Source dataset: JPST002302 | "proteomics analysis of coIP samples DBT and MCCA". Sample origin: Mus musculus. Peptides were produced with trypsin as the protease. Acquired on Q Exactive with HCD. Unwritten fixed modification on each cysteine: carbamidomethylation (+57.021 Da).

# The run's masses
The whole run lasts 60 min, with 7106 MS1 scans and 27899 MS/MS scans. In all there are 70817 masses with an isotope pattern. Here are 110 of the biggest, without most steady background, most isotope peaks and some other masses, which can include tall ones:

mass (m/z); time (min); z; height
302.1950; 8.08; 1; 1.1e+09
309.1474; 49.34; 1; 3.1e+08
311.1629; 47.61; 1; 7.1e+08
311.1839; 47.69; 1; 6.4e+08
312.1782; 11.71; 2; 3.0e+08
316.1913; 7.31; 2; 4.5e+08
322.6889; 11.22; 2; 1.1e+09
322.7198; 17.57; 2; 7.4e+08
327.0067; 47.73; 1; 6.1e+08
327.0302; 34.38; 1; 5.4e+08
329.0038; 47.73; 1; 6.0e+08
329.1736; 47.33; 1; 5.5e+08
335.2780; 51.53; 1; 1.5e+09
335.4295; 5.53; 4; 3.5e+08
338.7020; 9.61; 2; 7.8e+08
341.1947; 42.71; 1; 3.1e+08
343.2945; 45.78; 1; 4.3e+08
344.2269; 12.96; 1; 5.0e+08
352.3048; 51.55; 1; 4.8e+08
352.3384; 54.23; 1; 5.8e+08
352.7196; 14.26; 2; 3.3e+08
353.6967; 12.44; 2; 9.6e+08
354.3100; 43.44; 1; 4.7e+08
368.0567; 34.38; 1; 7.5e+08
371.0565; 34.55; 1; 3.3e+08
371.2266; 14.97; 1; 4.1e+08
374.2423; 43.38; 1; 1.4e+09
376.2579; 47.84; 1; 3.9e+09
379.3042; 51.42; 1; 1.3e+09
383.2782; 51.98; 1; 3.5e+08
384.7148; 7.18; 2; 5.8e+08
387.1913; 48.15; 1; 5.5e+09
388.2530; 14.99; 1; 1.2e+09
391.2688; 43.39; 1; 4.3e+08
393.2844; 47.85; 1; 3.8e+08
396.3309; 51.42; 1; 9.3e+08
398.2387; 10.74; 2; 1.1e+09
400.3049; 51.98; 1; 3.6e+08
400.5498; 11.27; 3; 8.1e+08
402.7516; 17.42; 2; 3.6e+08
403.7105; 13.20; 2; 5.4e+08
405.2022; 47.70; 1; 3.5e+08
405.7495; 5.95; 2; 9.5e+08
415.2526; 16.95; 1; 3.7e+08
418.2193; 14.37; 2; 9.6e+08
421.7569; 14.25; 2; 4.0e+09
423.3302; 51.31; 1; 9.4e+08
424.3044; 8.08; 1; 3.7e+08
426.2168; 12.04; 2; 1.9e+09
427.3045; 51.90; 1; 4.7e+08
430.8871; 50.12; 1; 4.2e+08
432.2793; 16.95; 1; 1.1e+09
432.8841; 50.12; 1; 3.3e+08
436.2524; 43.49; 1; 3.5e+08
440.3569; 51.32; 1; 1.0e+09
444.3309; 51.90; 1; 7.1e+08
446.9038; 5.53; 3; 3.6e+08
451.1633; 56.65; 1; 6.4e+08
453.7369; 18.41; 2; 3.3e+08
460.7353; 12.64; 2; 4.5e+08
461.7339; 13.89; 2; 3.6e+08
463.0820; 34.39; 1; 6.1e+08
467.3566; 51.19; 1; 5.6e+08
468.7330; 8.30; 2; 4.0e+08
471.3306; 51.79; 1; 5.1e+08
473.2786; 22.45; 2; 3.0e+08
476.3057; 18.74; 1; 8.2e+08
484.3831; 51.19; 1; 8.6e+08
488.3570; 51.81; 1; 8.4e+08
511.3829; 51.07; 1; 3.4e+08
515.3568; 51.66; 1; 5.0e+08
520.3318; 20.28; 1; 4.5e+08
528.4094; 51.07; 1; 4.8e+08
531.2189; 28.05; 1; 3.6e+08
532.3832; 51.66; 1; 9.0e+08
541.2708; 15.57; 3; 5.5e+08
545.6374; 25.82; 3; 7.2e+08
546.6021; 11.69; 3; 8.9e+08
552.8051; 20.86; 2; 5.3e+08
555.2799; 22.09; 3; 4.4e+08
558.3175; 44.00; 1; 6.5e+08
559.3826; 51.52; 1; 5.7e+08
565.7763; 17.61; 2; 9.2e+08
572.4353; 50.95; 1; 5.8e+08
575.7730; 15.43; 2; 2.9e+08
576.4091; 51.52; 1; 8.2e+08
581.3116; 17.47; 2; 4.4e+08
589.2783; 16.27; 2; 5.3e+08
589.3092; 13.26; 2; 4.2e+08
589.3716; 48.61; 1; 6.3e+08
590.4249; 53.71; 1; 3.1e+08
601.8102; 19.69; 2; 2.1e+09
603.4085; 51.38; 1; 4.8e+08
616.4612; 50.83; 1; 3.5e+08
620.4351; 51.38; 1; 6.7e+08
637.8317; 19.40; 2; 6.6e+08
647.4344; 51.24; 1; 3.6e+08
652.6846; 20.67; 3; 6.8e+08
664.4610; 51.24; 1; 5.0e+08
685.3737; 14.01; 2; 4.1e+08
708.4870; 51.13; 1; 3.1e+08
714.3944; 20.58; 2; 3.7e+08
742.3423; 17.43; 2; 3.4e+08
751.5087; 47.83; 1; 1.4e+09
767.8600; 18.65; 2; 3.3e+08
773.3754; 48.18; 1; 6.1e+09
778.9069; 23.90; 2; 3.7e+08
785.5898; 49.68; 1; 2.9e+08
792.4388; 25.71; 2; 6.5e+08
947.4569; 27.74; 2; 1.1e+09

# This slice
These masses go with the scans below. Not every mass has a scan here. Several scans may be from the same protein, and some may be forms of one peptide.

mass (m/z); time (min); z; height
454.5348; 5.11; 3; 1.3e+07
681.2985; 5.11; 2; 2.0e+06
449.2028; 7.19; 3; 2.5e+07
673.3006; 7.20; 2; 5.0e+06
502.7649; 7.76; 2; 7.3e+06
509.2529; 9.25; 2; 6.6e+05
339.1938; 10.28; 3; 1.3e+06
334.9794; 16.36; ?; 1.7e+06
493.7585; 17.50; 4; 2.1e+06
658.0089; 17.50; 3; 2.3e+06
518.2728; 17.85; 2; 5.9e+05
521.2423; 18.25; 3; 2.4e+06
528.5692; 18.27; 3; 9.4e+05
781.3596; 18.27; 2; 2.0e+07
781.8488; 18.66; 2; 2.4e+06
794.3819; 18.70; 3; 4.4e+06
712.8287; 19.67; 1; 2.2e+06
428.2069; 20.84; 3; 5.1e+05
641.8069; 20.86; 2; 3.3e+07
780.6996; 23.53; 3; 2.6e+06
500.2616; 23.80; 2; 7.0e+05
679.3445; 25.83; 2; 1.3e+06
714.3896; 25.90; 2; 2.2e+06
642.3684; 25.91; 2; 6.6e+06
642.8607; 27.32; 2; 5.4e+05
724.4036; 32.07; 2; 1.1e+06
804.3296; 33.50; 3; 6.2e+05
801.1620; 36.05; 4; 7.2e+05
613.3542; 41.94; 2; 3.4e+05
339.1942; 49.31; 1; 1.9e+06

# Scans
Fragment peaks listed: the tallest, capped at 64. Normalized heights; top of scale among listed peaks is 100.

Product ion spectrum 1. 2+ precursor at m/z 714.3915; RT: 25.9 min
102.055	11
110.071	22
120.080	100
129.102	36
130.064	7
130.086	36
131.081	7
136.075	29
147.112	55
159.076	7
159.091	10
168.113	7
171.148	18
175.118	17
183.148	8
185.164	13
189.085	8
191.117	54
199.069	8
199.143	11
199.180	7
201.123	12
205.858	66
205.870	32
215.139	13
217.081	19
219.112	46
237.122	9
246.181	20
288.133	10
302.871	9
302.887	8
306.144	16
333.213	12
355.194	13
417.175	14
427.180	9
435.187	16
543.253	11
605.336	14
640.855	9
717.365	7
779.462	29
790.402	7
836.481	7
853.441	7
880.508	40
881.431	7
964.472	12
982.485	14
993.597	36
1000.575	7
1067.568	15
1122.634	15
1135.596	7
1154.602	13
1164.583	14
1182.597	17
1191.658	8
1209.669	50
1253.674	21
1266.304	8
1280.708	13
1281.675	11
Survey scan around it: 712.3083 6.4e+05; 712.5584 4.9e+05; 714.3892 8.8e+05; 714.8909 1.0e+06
Top candidate: no reliable match

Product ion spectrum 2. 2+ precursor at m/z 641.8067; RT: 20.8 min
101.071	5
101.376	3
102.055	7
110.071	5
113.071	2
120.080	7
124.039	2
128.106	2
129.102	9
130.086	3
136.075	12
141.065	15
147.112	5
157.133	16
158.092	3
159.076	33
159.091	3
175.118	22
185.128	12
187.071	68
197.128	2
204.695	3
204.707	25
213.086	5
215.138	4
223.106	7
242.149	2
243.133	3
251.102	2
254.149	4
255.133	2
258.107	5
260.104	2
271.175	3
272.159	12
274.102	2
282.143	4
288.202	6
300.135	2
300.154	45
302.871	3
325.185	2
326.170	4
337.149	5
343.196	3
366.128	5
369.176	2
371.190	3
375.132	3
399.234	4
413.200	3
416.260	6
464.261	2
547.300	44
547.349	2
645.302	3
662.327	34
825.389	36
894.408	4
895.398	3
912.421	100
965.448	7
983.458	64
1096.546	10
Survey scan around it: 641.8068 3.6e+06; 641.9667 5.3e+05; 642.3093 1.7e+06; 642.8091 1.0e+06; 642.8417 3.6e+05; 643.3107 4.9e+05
Top candidate: GELASYDMQLR, 99%
Protein: Isocitrate dehydrogenase [NAD] subunit, mitochondrial (Idh3b, Q91VA7)
Interpreted peaks:
101.071  imm(Q)
102.055  imm(E)
136.075  imm(Y)
157.133  int LA-CO
158.092  y1-NH3
159.076  a2
175.118  y1
185.128  int LA
187.071  b2
215.138  int EL-CO
223.106  int SY-CO
242.149  int QL
243.133  int EL
251.102  int SY
260.104  int MQ
271.175  y2-NH3
272.159  a3
282.143  b3-H2O
288.202  y2
300.154  b3
343.196  a4
366.128  int SYD
371.190  b4
375.132  int DMQ
399.234  y3-NH3
413.200  y6++
416.260  y3
547.300  y4
645.302  y5-NH3
662.327  y5
825.389  y6
894.408  y7-H2O
895.398  y7-NH3
912.421  y7
965.448  y8-H2O
983.458  y8
1096.546  y9

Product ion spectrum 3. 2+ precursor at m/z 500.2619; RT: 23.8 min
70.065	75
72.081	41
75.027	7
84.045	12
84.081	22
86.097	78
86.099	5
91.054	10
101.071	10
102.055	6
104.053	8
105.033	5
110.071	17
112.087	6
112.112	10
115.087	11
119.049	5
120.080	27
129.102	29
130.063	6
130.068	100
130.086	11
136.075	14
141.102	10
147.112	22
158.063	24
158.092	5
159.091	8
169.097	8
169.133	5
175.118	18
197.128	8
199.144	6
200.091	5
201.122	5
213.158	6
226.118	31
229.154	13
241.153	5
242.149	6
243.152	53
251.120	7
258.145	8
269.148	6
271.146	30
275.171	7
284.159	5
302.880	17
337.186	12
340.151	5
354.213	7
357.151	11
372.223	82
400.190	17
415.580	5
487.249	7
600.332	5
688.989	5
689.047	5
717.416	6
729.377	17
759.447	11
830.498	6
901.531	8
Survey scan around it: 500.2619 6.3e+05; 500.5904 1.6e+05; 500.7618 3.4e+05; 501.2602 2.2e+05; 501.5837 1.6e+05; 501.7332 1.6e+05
Top candidate: (+26.02)-MLEIDPQK, 90%
Protein: Acetyl-CoA acetyltransferase, mitochondrial (Acat1, Q8QZT1)
Interpreted peaks:
70.065  imm(P)
84.045  imm(E-H2O)
84.081  imm(K-NH3)
86.097  imm(L/I)
101.071  imm(Q)
102.055  imm(E)
104.053  imm(M)
129.102  y1-H2O
130.068  a1
130.086  y1-NH3
147.112  y1
158.063  b1
226.118  int PQ
243.152  a2
258.145  y2-NH3
271.146  b2
275.171  y2
354.213  y3-H2O
372.223  y3
400.190  b3
487.249  y4
600.332  y5
729.377  y6

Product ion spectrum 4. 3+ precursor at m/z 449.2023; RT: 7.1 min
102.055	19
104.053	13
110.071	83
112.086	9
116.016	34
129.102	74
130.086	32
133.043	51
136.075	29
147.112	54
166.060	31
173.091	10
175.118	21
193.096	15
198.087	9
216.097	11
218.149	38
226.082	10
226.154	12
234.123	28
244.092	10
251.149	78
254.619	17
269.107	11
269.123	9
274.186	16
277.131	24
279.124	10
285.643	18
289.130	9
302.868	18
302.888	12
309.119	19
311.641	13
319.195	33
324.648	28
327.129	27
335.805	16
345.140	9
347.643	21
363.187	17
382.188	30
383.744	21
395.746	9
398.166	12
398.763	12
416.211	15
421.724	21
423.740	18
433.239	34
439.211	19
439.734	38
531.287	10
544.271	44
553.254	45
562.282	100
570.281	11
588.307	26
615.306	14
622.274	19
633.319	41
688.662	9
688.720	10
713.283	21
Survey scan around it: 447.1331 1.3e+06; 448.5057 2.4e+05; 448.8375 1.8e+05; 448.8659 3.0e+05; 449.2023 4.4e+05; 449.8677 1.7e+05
Top candidate: IHMGNCAENTAK, 99%
Protein: Acetyl-CoA acetyltransferase, mitochondrial (Acat1, Q8QZT1)
Interpreted peaks:
102.055  imm(E)
104.053  imm(M)
110.071  imm(H)
129.102  y1-H2O
130.086  y1-NH3
133.043  imm(C(cam))
147.112  y1
173.091  int TA
198.087  int NT-H2O
216.097  int NT
218.149  y2
226.082  int EN-H2O
244.092  int EN
251.149  b2
269.107  int HM
277.131  b5++
319.195  y3
327.129  int ENT-H2O
345.140  int ENT
382.188  b3
416.211  y4-NH3
433.239  y4
439.211  b4
544.271  y5-H2O
553.254  b5
562.282  y5
615.306  y6-H2O
633.319  y6
713.283  b6

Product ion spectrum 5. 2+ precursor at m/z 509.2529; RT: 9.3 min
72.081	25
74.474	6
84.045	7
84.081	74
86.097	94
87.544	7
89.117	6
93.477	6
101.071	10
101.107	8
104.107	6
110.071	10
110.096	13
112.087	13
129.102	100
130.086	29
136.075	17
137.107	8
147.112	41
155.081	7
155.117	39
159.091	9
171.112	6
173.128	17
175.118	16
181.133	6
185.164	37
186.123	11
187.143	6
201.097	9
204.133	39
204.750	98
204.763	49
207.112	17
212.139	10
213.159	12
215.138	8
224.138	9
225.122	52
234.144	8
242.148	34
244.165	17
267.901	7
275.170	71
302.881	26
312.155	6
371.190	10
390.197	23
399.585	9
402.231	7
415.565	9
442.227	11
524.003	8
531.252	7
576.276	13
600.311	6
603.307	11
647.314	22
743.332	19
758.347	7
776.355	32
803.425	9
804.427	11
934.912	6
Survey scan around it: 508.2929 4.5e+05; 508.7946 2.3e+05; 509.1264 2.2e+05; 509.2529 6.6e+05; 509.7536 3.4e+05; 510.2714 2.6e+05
Top candidate: (+26.02)-SKEAWDAGK, 90%
Protein: Acetyl-CoA acetyltransferase, mitochondrial (Acat1, Q8QZT1)
Interpreted peaks:
84.045  imm(E-H2O)
84.081  imm(K-NH3)
101.107  imm(K)
129.102  y1-H2O
130.086  y1-NH3
147.112  y1
159.091  imm(W)
186.123  y2-H2O
204.133  y2
224.138  b2-H2O
225.122  b2-NH3
242.148  b2
275.170  y3
371.190  b3
390.197  y4
442.227  b4
576.276  y5
647.314  y6
743.332  b6
758.347  y7-H2O
776.355  y7

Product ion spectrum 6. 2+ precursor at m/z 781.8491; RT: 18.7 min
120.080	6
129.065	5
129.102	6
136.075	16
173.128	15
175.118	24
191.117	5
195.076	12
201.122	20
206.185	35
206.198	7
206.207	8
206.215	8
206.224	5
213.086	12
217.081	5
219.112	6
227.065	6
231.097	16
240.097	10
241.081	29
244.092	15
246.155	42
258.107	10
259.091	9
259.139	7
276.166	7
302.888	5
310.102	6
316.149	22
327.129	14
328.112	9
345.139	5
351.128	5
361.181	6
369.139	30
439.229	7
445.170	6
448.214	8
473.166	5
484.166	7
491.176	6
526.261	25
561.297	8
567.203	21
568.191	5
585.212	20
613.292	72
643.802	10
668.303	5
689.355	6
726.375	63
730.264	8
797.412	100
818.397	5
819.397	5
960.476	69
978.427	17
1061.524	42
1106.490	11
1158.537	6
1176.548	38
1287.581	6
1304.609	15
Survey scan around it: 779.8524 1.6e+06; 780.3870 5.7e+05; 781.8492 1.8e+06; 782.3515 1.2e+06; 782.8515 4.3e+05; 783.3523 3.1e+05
Top candidate: Q(+0.98)EQDTYALSSYTR, 85%; or QEQDTYALSSYTR isolated at M+1, 10%
Deamidation and a 13C precursor both add about 1 Da.
Protein: Acetyl-CoA acetyltransferase, mitochondrial (Acat1, Q8QZT1)
Interpreted peaks for the first candidate:
136.075  imm(Y)
173.128  int LS-CO
175.118  y1
201.122  int LS
217.081  int DT
231.097  a2
240.097  int EQ-H2O
241.081  b2-H2O
244.092  int QD
258.107  int EQ
259.091  b2
259.139  y2-NH3
276.166  y2
327.129  int QDT-H2O
345.139  int QDT
369.139  b3-H2O
439.229  y3
484.166  b4-H2O
526.261  y4
585.212  b5-H2O
613.292  y5
643.802  y11-H2O++
726.375  y6
797.412  y7
960.476  y8
1061.524  y9
1158.537  y10-H2O
1176.548  y10
1287.581  y11-NH3
1304.609  y11

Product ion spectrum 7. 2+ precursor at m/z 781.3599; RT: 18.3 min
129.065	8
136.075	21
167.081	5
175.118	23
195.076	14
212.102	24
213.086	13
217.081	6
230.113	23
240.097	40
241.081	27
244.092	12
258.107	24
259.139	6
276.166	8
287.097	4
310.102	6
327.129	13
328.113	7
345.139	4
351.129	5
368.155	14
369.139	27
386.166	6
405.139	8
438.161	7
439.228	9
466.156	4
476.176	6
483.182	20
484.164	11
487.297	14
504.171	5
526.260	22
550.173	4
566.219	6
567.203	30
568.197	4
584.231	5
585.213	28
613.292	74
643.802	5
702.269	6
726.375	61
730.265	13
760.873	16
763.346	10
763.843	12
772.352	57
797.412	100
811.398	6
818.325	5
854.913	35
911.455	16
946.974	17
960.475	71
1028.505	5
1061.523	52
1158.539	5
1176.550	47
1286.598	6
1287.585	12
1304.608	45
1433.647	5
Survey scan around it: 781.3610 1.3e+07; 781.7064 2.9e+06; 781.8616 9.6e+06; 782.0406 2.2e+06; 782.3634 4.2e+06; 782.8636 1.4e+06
Against scan 6, this peptide measures about 0.98 Da lighter. Shared peaks include that scan's y4, y5, y6, y7, y8, y9, y10 and y11. Moved by the same mass: scan 6's b2 to 258.107.
Top candidate: QEQDTYALSSYTR, 99%
Protein: Acetyl-CoA acetyltransferase, mitochondrial (Acat1, Q8QZT1)
Interpreted peaks:
136.075  imm(Y)
175.118  y1
217.081  int DT
230.113  a2
240.097  b2-H2O
241.081  b2-NH3
244.092  int QD
258.107  b2
259.139  y2-NH3
276.166  y2
327.129  int QDT-H2O
345.139  int QDT
368.155  b3-H2O
369.139  b3-NH3
386.166  b3
439.228  y3
483.182  b4-H2O
484.164  b4-NH3
526.260  y4
584.231  b5-H2O
585.213  b5-NH3
613.292  y5
643.802  y11-H2O++
726.375  y6
772.352  precursor-H2O++
797.412  y7
818.325  b7-H2O
960.475  y8
1061.523  y9
1158.539  y10-H2O
1176.550  y10
1286.598  y11-H2O
1287.585  y11-NH3
1304.608  y11
1433.647  y12

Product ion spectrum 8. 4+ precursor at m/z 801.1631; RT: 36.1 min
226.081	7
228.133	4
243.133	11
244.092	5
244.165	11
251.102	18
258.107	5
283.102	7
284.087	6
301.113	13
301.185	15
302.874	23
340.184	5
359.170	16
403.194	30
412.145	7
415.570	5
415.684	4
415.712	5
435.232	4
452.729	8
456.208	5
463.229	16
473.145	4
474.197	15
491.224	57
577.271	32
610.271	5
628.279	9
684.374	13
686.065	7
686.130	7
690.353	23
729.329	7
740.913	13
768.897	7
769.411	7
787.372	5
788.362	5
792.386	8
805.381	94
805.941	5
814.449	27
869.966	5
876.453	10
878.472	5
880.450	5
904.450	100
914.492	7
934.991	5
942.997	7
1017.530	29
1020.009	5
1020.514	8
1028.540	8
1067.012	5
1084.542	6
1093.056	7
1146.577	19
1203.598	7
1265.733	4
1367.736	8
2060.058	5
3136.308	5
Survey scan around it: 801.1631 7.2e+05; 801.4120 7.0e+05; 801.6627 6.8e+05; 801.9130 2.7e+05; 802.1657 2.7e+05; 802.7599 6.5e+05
Top candidate: NVIQRIFVHYPRQQECGVAVLEQMER isolated at M+2, 60%
Protein: Evolutionarily conserved signaling intermediate in Toll pathway, mitochondrial (Ecsit, Q9QZH6), if the peptide is right
Interpreted peaks:
228.133  int GVA
403.194  y6++
452.729  y7++
684.374  b11++
690.353  b16+++
787.372  y6-H2O
788.362  y6-NH3
805.381  y6
904.450  y7
1367.736  b11

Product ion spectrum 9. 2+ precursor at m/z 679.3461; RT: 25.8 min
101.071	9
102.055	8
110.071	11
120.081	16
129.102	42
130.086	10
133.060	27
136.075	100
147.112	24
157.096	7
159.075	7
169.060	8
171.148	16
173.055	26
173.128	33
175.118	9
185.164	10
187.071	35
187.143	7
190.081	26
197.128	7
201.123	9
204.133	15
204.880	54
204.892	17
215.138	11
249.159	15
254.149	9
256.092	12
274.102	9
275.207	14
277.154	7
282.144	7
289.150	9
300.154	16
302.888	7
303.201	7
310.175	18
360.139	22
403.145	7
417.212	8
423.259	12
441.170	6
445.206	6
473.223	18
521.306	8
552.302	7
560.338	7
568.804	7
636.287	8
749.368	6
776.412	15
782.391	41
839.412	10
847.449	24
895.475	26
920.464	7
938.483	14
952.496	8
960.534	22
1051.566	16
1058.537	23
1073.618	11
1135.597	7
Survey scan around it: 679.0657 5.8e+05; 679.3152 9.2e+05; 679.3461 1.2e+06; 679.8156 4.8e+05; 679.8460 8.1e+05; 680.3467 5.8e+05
Top candidate: EGLYITEEIYK, 99%
Protein: Arginase-1 (Arg1, Q61176)
Interpreted peaks:
102.055  a1
129.102  y1-H2O
130.086  y1-NH3
136.075  imm(Y)
147.112  y1
159.075  a2
169.060  b2-H2O
187.071  b2
282.144  b3-H2O
300.154  b3
310.175  y2
360.139  int TEE
423.259  y3
445.206  b4-H2O
473.223  int ITEE
552.302  y4
782.391  y6
895.475  y7
1058.537  y8

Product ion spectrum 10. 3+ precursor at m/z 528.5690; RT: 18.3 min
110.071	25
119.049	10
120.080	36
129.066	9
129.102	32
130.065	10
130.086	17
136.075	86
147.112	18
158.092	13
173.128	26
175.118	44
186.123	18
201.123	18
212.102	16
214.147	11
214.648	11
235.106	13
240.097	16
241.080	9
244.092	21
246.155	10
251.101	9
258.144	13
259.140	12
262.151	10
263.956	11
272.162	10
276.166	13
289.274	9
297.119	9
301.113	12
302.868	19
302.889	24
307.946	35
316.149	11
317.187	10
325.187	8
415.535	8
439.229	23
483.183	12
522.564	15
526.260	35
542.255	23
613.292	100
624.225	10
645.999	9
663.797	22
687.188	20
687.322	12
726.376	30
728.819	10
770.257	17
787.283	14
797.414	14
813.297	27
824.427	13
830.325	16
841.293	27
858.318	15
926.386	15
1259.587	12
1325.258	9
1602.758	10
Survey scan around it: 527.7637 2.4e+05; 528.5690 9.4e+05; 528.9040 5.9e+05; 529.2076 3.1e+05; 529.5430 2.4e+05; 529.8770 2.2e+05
Relative to scan 7, the neutral mass is about 21.98 Da heavier. Recurring here: scan 7's y1, y2, y3, y4, y5, y6 and y7.
Top candidate: QEQDTYALSSYTR with a sodium ion in place of a proton (+21.982 Da); the site is not settled, 90%
Protein: Acetyl-CoA acetyltransferase, mitochondrial (Acat1, Q8QZT1)
Interpreted peaks:
136.075  imm(Y)
158.092  y1-NH3
173.128  int LS-CO
175.118  y1
201.123  int LS
235.106  int YA
240.097  b2-H2O
241.080  b2-NH3
251.101  int SY
259.140  y2-NH3
272.162  int ALS
276.166  y2
439.229  y3
522.564  precursor-H2O+++
526.260  y4
613.292  y5
624.225  b5
663.797  y11++
726.376  y6
770.257  b6-NH3
787.283  b6
797.414  y7
830.325  a7
841.293  b7-NH3
858.318  b7

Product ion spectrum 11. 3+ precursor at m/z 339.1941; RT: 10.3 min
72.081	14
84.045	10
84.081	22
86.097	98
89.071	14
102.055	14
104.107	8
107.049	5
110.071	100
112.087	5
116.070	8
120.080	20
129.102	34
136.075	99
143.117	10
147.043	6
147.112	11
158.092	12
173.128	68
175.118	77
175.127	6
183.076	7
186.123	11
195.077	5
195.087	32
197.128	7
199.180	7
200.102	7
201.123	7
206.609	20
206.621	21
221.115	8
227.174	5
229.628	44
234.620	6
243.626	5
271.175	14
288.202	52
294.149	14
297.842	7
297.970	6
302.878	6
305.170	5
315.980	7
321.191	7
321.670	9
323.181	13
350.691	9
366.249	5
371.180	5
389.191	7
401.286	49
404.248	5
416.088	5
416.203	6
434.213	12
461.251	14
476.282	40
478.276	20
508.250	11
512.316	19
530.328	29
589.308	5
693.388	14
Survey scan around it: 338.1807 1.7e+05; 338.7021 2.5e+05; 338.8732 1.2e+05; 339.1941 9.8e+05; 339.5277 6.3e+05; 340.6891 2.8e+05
Top candidate: HGKYELLR, 99%
Protein: Small ribosomal subunit protein mS22 (Mrps22, Q9CXW2)
Interpreted peaks:
84.045  imm(E-H2O)
84.081  imm(K-NH3)
86.097  imm(L/I)
102.055  imm(E)
110.071  imm(H)
112.087  imm(R-NH3)
136.075  imm(Y)
158.092  y1-NH3
175.118  y1
186.123  int GK
195.087  b2
199.180  int LL-CO
227.174  int LL
234.620  b4-H2O++
243.626  b4++
271.175  y2-NH3
288.202  y2
305.170  b3-H2O
323.181  b3
401.286  y3
512.316  y4-H2O
530.328  y4
693.388  y5

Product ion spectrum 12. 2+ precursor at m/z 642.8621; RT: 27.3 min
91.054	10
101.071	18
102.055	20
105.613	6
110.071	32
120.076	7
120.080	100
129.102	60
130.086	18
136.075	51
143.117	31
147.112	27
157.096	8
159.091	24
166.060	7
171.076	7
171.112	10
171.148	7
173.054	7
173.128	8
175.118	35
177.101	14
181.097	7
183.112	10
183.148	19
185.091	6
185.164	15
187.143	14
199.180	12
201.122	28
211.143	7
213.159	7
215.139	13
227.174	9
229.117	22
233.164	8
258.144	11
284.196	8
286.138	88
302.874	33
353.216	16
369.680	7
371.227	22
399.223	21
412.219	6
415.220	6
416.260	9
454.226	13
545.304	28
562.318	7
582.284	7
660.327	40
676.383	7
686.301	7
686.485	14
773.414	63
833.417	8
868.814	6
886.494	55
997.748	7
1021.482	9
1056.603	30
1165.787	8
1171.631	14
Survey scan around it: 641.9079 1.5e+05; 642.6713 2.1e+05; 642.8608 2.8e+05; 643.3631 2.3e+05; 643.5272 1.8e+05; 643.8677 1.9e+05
Top candidate: IDGLLIDQ(+0.98)IQR, 90%; or IDGLLIDQIQ(+0.98)R, 5%
Too few site-determining ions to place the modification firmly.
Protein: Small ribosomal subunit protein mS22 (Mrps22, Q9CXW2)
Interpreted peaks for the first candidate:
101.071  imm(Q)
175.118  y1
201.122  a2
229.117  b2
258.144  a3
284.196  int GLL
286.138  b3
371.227  a4
399.223  b4
416.260  y3
545.304  y4
660.327  y5
773.414  y6
886.494  y7
1056.603  y9
1171.631  y10

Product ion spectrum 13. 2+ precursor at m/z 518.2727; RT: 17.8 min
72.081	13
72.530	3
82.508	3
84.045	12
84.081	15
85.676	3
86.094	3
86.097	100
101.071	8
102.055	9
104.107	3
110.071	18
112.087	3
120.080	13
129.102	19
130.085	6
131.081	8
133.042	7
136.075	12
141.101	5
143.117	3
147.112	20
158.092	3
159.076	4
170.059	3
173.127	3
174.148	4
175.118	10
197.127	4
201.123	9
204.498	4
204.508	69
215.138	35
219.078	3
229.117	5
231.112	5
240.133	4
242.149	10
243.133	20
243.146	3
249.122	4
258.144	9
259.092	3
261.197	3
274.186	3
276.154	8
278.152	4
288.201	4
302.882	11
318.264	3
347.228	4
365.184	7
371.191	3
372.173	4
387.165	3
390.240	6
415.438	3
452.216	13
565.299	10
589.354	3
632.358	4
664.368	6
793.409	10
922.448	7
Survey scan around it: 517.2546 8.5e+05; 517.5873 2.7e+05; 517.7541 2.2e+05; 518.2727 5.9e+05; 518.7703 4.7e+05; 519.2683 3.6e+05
Top candidate: LEQ(+0.98)VLSSMK, 99%
Protein: Isocitrate dehydrogenase [NAD] subunit, mitochondrial (Idh3b, Q91VA7)
Interpreted peaks:
72.081  imm(V)
84.045  imm(E-H2O)
84.081  imm(K-NH3)
86.097  imm(L/I)
102.055  imm(E)
129.102  y1-H2O
130.085  y1-NH3
147.112  y1
173.127  int LS-CO
201.123  int LS
215.138  a2
219.078  int SM
229.117  int Q(+0.98)V
243.133  b2
259.092  int EQ(+0.98)
278.152  y2
365.184  y3
372.173  b3
452.216  y4
565.299  y5
664.368  y6
793.409  y7
922.448  y8

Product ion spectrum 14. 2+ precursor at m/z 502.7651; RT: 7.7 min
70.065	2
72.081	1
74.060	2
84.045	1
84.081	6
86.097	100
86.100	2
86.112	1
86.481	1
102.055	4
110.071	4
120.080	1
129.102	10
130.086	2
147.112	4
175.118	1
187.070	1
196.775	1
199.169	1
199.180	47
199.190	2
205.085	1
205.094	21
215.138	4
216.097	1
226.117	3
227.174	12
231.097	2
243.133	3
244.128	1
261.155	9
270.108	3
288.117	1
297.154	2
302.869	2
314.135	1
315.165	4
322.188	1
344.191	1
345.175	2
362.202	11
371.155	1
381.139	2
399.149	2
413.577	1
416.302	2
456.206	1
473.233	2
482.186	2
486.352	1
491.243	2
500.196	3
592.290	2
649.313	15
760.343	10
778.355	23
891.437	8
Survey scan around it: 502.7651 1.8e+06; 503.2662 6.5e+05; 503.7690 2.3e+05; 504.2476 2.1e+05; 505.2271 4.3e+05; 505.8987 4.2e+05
Top candidate: ILEGTETNK, 99%
Protein: Small ribosomal subunit protein mS22 (Mrps22, Q9CXW2)
Interpreted peaks:
74.060  imm(T)
84.045  imm(E-H2O)
84.081  imm(K-NH3)
86.097  imm(L/I)
102.055  imm(E)
129.102  y1-H2O
130.086  y1-NH3
147.112  y1
187.070  int EG
199.180  a2
215.138  int LE-CO
216.097  int TN
227.174  b2
231.097  int TE
243.133  int LE
244.128  y2-NH3
261.155  y2
270.108  int EGT-H2O
288.117  int EGT
344.191  y3-H2O
345.175  y3-NH3
362.202  y3
473.233  y4-H2O
491.243  y4
592.290  y5
649.313  y6
760.343  y7-H2O
778.355  y7
891.437  y8

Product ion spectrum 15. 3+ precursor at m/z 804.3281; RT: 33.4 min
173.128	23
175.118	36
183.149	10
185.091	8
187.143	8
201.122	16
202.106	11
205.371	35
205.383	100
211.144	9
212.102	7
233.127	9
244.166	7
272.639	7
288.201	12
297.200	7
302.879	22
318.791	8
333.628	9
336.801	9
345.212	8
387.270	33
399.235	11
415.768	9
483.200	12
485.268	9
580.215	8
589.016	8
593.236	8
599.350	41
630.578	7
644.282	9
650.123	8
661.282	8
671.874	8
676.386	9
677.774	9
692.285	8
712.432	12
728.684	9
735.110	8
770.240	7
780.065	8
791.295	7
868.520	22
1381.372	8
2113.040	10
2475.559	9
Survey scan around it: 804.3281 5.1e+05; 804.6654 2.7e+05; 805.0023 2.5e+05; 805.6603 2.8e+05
Top candidate: no peptide assigned

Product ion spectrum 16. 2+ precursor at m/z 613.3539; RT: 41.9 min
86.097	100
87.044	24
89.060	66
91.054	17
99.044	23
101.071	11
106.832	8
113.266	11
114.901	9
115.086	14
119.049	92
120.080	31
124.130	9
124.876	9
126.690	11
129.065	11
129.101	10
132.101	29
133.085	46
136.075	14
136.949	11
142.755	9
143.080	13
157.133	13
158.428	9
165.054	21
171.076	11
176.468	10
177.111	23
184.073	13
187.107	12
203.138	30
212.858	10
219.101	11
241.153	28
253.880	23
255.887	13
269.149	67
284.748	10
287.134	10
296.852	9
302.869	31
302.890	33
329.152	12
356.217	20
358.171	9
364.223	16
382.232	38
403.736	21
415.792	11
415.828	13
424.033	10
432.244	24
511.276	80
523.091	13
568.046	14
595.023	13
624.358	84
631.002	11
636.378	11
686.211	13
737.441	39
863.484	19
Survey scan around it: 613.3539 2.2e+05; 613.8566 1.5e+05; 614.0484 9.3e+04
Top candidate: (+26.02)-ELIEIISGAAAL, 90%
Protein: ATP synthase F(1) complex subunit gamma, mitochondrial (Atp5f1c, Q91VR2)
Interpreted peaks:
86.097  imm(L/I)
132.101  y1
203.138  y2
241.153  a2
269.149  b2
287.134  int SGAA
356.217  int LIE
364.223  b3-H2O
382.232  b3
511.276  b4
624.358  b5
737.441  b6
863.484  b8-H2O

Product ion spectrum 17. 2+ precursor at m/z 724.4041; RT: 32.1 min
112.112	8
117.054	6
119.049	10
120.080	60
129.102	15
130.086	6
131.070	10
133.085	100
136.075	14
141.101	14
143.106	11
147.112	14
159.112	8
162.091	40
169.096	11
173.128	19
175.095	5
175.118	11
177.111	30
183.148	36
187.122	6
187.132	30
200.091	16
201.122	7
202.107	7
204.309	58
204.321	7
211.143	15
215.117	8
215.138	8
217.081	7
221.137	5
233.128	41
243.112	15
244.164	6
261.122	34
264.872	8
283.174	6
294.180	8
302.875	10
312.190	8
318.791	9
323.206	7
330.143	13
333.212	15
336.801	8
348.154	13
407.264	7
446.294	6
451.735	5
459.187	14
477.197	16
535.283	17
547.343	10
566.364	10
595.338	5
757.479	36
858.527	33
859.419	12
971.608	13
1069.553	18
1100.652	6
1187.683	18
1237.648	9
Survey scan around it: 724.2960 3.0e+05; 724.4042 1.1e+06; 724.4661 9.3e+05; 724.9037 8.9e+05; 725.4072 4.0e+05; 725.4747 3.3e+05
Top candidate: (+42.01)-FASEITPITISVK, 85%
Protein: Acetyl-CoA acetyltransferase, mitochondrial (Acat1, Q8QZT1)
Interpreted peaks:
120.080  imm(F)
129.102  y1-H2O
130.086  y1-NH3
147.112  y1
162.091  a1
233.128  a2
243.112  b2-H2O
261.122  b2
294.180  int ITP-H2O
312.190  int ITP
330.143  b3-H2O
333.212  y3
348.154  b3
446.294  y4
459.187  b4-H2O
477.197  b4
547.343  y5
757.479  y7
858.527  y8
971.608  y9
1100.652  y10
1187.683  y11

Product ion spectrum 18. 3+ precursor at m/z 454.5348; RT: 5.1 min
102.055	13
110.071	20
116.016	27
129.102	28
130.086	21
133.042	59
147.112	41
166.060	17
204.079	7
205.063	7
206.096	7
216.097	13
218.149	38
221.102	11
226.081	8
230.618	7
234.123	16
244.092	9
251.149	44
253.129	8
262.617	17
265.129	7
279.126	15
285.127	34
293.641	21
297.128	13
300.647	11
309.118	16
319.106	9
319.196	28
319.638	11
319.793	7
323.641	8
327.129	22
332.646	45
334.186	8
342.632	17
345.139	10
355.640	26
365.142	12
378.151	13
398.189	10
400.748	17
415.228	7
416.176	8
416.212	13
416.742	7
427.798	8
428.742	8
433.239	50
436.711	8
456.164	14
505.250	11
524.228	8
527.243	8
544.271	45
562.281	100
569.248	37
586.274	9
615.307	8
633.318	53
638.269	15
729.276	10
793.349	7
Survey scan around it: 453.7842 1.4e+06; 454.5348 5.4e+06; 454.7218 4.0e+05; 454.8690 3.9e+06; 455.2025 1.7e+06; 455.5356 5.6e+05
Against scan 4, the neutral mass is about 16.00 Da heavier. Recurring here: that scan's b2, y1, y2, y3, y4, y5 and y6. Moved by the same mass, divided by the ion's charge: scan 4's b3 to 398.189, b5 to 569.248, b5++ to 285.127, b6 to 729.276.
Top candidate: IHM(+15.99)GNCAENTAK, 99%
Protein: Acetyl-CoA acetyltransferase, mitochondrial (Acat1, Q8QZT1)
Interpreted peaks:
102.055  imm(E)
110.071  imm(H)
129.102  y1-H2O
130.086  y1-NH3
133.042  imm(C(cam))
147.112  y1
205.063  int M(+15.99)G
216.097  int NT
218.149  y2
226.081  int EN-H2O
244.092  int EN
251.149  b2
285.127  b5++
319.106  int M(+15.99)GN
319.196  y3
327.129  int ENT-H2O
334.186  b3-CH4SO
345.139  int ENT
365.142  b6++
398.189  b3
415.228  y4-H2O
416.176  int AENT
416.212  y4-NH3
433.239  y4
456.164  int HM(+15.99)GN
505.250  b5-CH4SO
544.271  y5-H2O
562.281  y5
569.248  b5
615.307  y6-H2O
633.318  y6
729.276  b6
793.349  y7

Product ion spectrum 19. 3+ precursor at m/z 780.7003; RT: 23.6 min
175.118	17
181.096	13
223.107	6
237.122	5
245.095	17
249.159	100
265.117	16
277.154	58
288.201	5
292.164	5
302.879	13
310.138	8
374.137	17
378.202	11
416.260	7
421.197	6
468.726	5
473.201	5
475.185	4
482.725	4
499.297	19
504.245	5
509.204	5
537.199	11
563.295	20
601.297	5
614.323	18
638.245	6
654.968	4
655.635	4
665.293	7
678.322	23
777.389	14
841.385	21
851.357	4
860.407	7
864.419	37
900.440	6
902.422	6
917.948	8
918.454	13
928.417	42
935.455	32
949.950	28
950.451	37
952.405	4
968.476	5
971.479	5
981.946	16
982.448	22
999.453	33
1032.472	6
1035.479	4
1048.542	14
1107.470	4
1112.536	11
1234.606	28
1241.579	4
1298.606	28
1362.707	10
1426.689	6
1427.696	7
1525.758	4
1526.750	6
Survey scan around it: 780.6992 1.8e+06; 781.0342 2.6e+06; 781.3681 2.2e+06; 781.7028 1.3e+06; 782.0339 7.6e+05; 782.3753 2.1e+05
Relative to scan 2, the neutral mass is about 1057.48 Da heavier. The peaks in common include that scan's y1, y2 and y3.
Top candidate: IYTPM(+15.99)EYKGELASYDM(+15.99)QLR, 99%
Protein: Isocitrate dehydrogenase [NAD] subunit, mitochondrial (Idh3b, Q91VA7)
Interpreted peaks:
175.118  y1
237.122  int YT-CO
245.095  int PM(+15.99)
249.159  a2
265.117  int YT
277.154  b2
288.201  y2
292.164  int YK
374.137  int PM(+15.99)E
378.202  b3
416.260  y3
421.197  y6++
475.185  int TPM(+15.99)E
499.297  y4-CH4SO
509.204  int YTPM(+15.99)
537.199  int PM(+15.99)EY
563.295  y4
614.323  y5-CH4SO
654.968  y16+++
665.293  int PM(+15.99)EYK
678.322  y5
777.389  y6-CH4SO
841.385  y6
864.419  y7-CH4SO
928.417  y7
935.455  y8-CH4SO
949.950  y16-CH4SO++
950.451  y16-CH4SO++ isotope
981.946  y16++
982.448  y16++ isotope
999.453  y8
1032.472  y17++
1048.542  y9-CH4SO
1112.536  y9
1234.606  y11-CH4SO
1241.579  y10
1298.606  y11
1426.689  y12
1427.696  y12 isotope
1525.758  y13-CH4SO
1526.750  y13-CH4SO isotope

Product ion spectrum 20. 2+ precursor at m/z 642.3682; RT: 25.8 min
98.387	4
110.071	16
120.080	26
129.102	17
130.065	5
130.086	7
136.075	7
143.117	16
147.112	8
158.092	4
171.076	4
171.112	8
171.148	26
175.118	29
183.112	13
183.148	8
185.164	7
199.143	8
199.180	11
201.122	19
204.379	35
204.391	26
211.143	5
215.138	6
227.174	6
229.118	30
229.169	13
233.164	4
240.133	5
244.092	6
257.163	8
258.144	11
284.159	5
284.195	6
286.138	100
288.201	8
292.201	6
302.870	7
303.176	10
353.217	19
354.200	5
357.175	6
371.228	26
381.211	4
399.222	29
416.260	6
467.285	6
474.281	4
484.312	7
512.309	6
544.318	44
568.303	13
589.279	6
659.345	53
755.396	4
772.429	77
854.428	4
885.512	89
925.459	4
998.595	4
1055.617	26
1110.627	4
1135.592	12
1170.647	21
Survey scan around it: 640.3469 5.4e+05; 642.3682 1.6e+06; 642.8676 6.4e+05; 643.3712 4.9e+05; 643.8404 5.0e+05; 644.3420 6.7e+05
Against scan 12, the neutral mass is about 0.99 Da lighter. The peaks in common include that scan's b2, b3, b4, y1 and y3. Shifted by that mass: scan 12's y4 to 544.318, y5 to 659.345, y6 to 772.429, y7 to 885.512, y9 to 1055.617.
Top candidate: IDGLLIDQIQR, 99%
Protein: Small ribosomal subunit protein mS22 (Mrps22, Q9CXW2)
Interpreted peaks:
143.117  int GL-CO
158.092  y1-NH3
171.112  int GL
175.118  y1
199.180  int LL-CO
201.122  a2
227.174  int LL
229.118  b2
244.092  int DQ
258.144  a3
284.195  int GLL
286.138  b3
303.176  y2
357.175  int IDQ
371.228  a4
381.211  b4-H2O
399.222  b4
416.260  y3
484.312  a5
512.309  b5
544.318  y4
659.345  y5
755.396  y6-NH3
772.429  y6
885.512  y7
998.595  y8
1055.617  y9
1170.647  y10

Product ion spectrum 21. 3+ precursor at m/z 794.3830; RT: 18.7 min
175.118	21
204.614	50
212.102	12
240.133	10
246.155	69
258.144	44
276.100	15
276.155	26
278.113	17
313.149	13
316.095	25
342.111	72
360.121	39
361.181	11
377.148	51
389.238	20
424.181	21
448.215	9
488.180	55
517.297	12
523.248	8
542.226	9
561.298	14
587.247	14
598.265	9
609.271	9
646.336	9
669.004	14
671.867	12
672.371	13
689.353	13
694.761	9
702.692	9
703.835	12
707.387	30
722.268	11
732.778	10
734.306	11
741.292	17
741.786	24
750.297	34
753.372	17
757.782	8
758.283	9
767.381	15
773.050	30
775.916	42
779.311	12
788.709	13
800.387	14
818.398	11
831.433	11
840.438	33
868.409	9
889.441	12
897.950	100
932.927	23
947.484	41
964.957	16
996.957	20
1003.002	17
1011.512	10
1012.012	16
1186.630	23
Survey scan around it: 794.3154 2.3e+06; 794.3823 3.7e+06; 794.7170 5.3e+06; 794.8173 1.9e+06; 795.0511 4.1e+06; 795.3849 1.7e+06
Top candidate: no reliable match

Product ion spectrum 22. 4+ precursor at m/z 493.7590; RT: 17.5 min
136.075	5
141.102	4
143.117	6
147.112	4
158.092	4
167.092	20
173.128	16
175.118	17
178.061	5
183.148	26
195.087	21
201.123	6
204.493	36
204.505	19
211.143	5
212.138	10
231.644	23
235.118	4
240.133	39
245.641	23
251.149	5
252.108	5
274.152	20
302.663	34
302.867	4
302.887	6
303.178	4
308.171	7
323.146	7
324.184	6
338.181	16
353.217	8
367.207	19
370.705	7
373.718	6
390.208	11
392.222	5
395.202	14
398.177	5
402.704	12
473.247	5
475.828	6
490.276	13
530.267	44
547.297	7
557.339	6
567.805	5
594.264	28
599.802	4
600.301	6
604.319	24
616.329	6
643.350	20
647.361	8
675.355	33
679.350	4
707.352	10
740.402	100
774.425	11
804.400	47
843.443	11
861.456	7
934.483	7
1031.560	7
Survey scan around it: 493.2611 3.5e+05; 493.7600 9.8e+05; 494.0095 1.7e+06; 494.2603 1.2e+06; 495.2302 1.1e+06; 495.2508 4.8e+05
Top candidate: (+26.02)-VNIHGGAVSLGHPIGM(+15.99)SGAR, 85%
Protein: Acetyl-CoA acetyltransferase, mitochondrial (Acat1, Q8QZT1)
Interpreted peaks:
158.092  y1-NH3
167.092  int HG-CO
173.128  int SL-CO
175.118  y1
183.148  int PI-CO
195.087  int HG
201.123  int SL
211.143  int PI
212.138  a2
235.118  int HP
240.133  b2
245.641  b4++
251.149  int IH
252.108  int HGG
274.152  b5++
302.663  b6++
303.178  y3
308.171  int IHG
323.146  int HGGA
338.181  b7++
353.217  b3
370.705  y8-CH4SO++
390.208  y4
395.202  int SLGH
402.704  y8++
473.247  b4-NH3
490.276  b4
530.267  b5-NH3
547.297  b5
567.805  y12-CH4SO++
594.264  y6
599.802  y12++
600.301  y12++ isotope
604.319  b6
643.350  y7-CH4SO
647.361  a7
675.355  b7
707.352  y7
740.402  y8-CH4SO
774.425  b8
804.400  y8
843.443  b9-H2O
861.456  b9
934.483  y10-CH4SO
1031.560  b11

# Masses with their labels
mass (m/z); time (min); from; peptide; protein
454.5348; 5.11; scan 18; IHM(+15.99)GNCAENTAK; Acat1
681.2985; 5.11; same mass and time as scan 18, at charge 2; IHM(+15.99)GNCAENTAK; Acat1
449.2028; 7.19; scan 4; IHMGNCAENTAK; Acat1
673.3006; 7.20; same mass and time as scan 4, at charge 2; IHMGNCAENTAK; Acat1
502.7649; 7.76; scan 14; ILEGTETNK; Mrps22
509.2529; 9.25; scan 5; (+26.02)-SKEAWDAGK; Acat1
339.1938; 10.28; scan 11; HGKYELLR; Mrps22
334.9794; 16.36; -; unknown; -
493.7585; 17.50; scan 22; (+26.02)-VNIHGGAVSLGHPIGM(+15.99)SGAR; Acat1
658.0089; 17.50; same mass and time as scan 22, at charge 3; (+26.02)-VNIHGGAVSLGHPIGM(+15.99)SGAR; Acat1
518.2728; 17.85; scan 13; LEQ(+0.98)VLSSMK; Idh3b
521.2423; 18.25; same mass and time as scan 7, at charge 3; QEQDTYALSSYTR; Acat1
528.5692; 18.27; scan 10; QEQDTYALSSYTR and a sodium ion in place of a proton (+21.982 Da), position not fixed by the fragments; Acat1
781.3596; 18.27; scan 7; QEQDTYALSSYTR; Acat1
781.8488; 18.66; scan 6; Q(+0.98)EQDTYALSSYTR; Acat1
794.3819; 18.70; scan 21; unknown; -
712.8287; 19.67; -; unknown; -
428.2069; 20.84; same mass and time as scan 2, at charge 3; GELASYDMQLR; Idh3b
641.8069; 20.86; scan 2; GELASYDMQLR; Idh3b
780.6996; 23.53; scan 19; IYTPM(+15.99)EYKGELASYDM(+15.99)QLR; Idh3b
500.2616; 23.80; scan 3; (+26.02)-MLEIDPQK; Acat1
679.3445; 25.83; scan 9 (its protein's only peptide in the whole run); EGLYITEEIYK; Arg1 (rests on one peptide)
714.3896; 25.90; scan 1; unknown; -
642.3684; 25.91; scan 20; IDGLLIDQIQR; Mrps22
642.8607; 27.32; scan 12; IDGLLIDQ(+0.98)IQR (site uncertain); Mrps22
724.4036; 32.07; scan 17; (+42.01)-FASEITPITISVK; Acat1
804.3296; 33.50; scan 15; unknown; -
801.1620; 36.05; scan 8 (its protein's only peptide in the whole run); NVIQRIFVHYPRQQECGVAVLEQMER isolated at M+2 (uncertain); Ecsit, if the peptide is right (rests on one peptide)
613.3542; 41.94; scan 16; (+26.02)-ELIEIISGAAAL; Atp5f1c
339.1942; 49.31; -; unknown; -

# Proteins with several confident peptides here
- Scans 2, 13 and 19: 3 peptides of Isocitrate dehydrogenase [NAD] subunit, mitochondrial (Idh3b, Q91VA7). These scans cover residues 96-104 and 114-132 of its 384 residues.
- Scans 3, 4, 5, 6, 7, 10, 17, 18 and 22: 6 peptides of Acetyl-CoA acetyltransferase, mitochondrial (Acat1, Q8QZT1). These scans cover residues 188-199, 206-240 and 363-390 of its 424 residues.
- Scans 11, 12, 14 and 20: 3 peptides of Small ribosomal subunit protein mS22 (Mrps22, Q9CXW2). These scans cover residues 146-154, 255-262 and 280-290 of its 359 residues.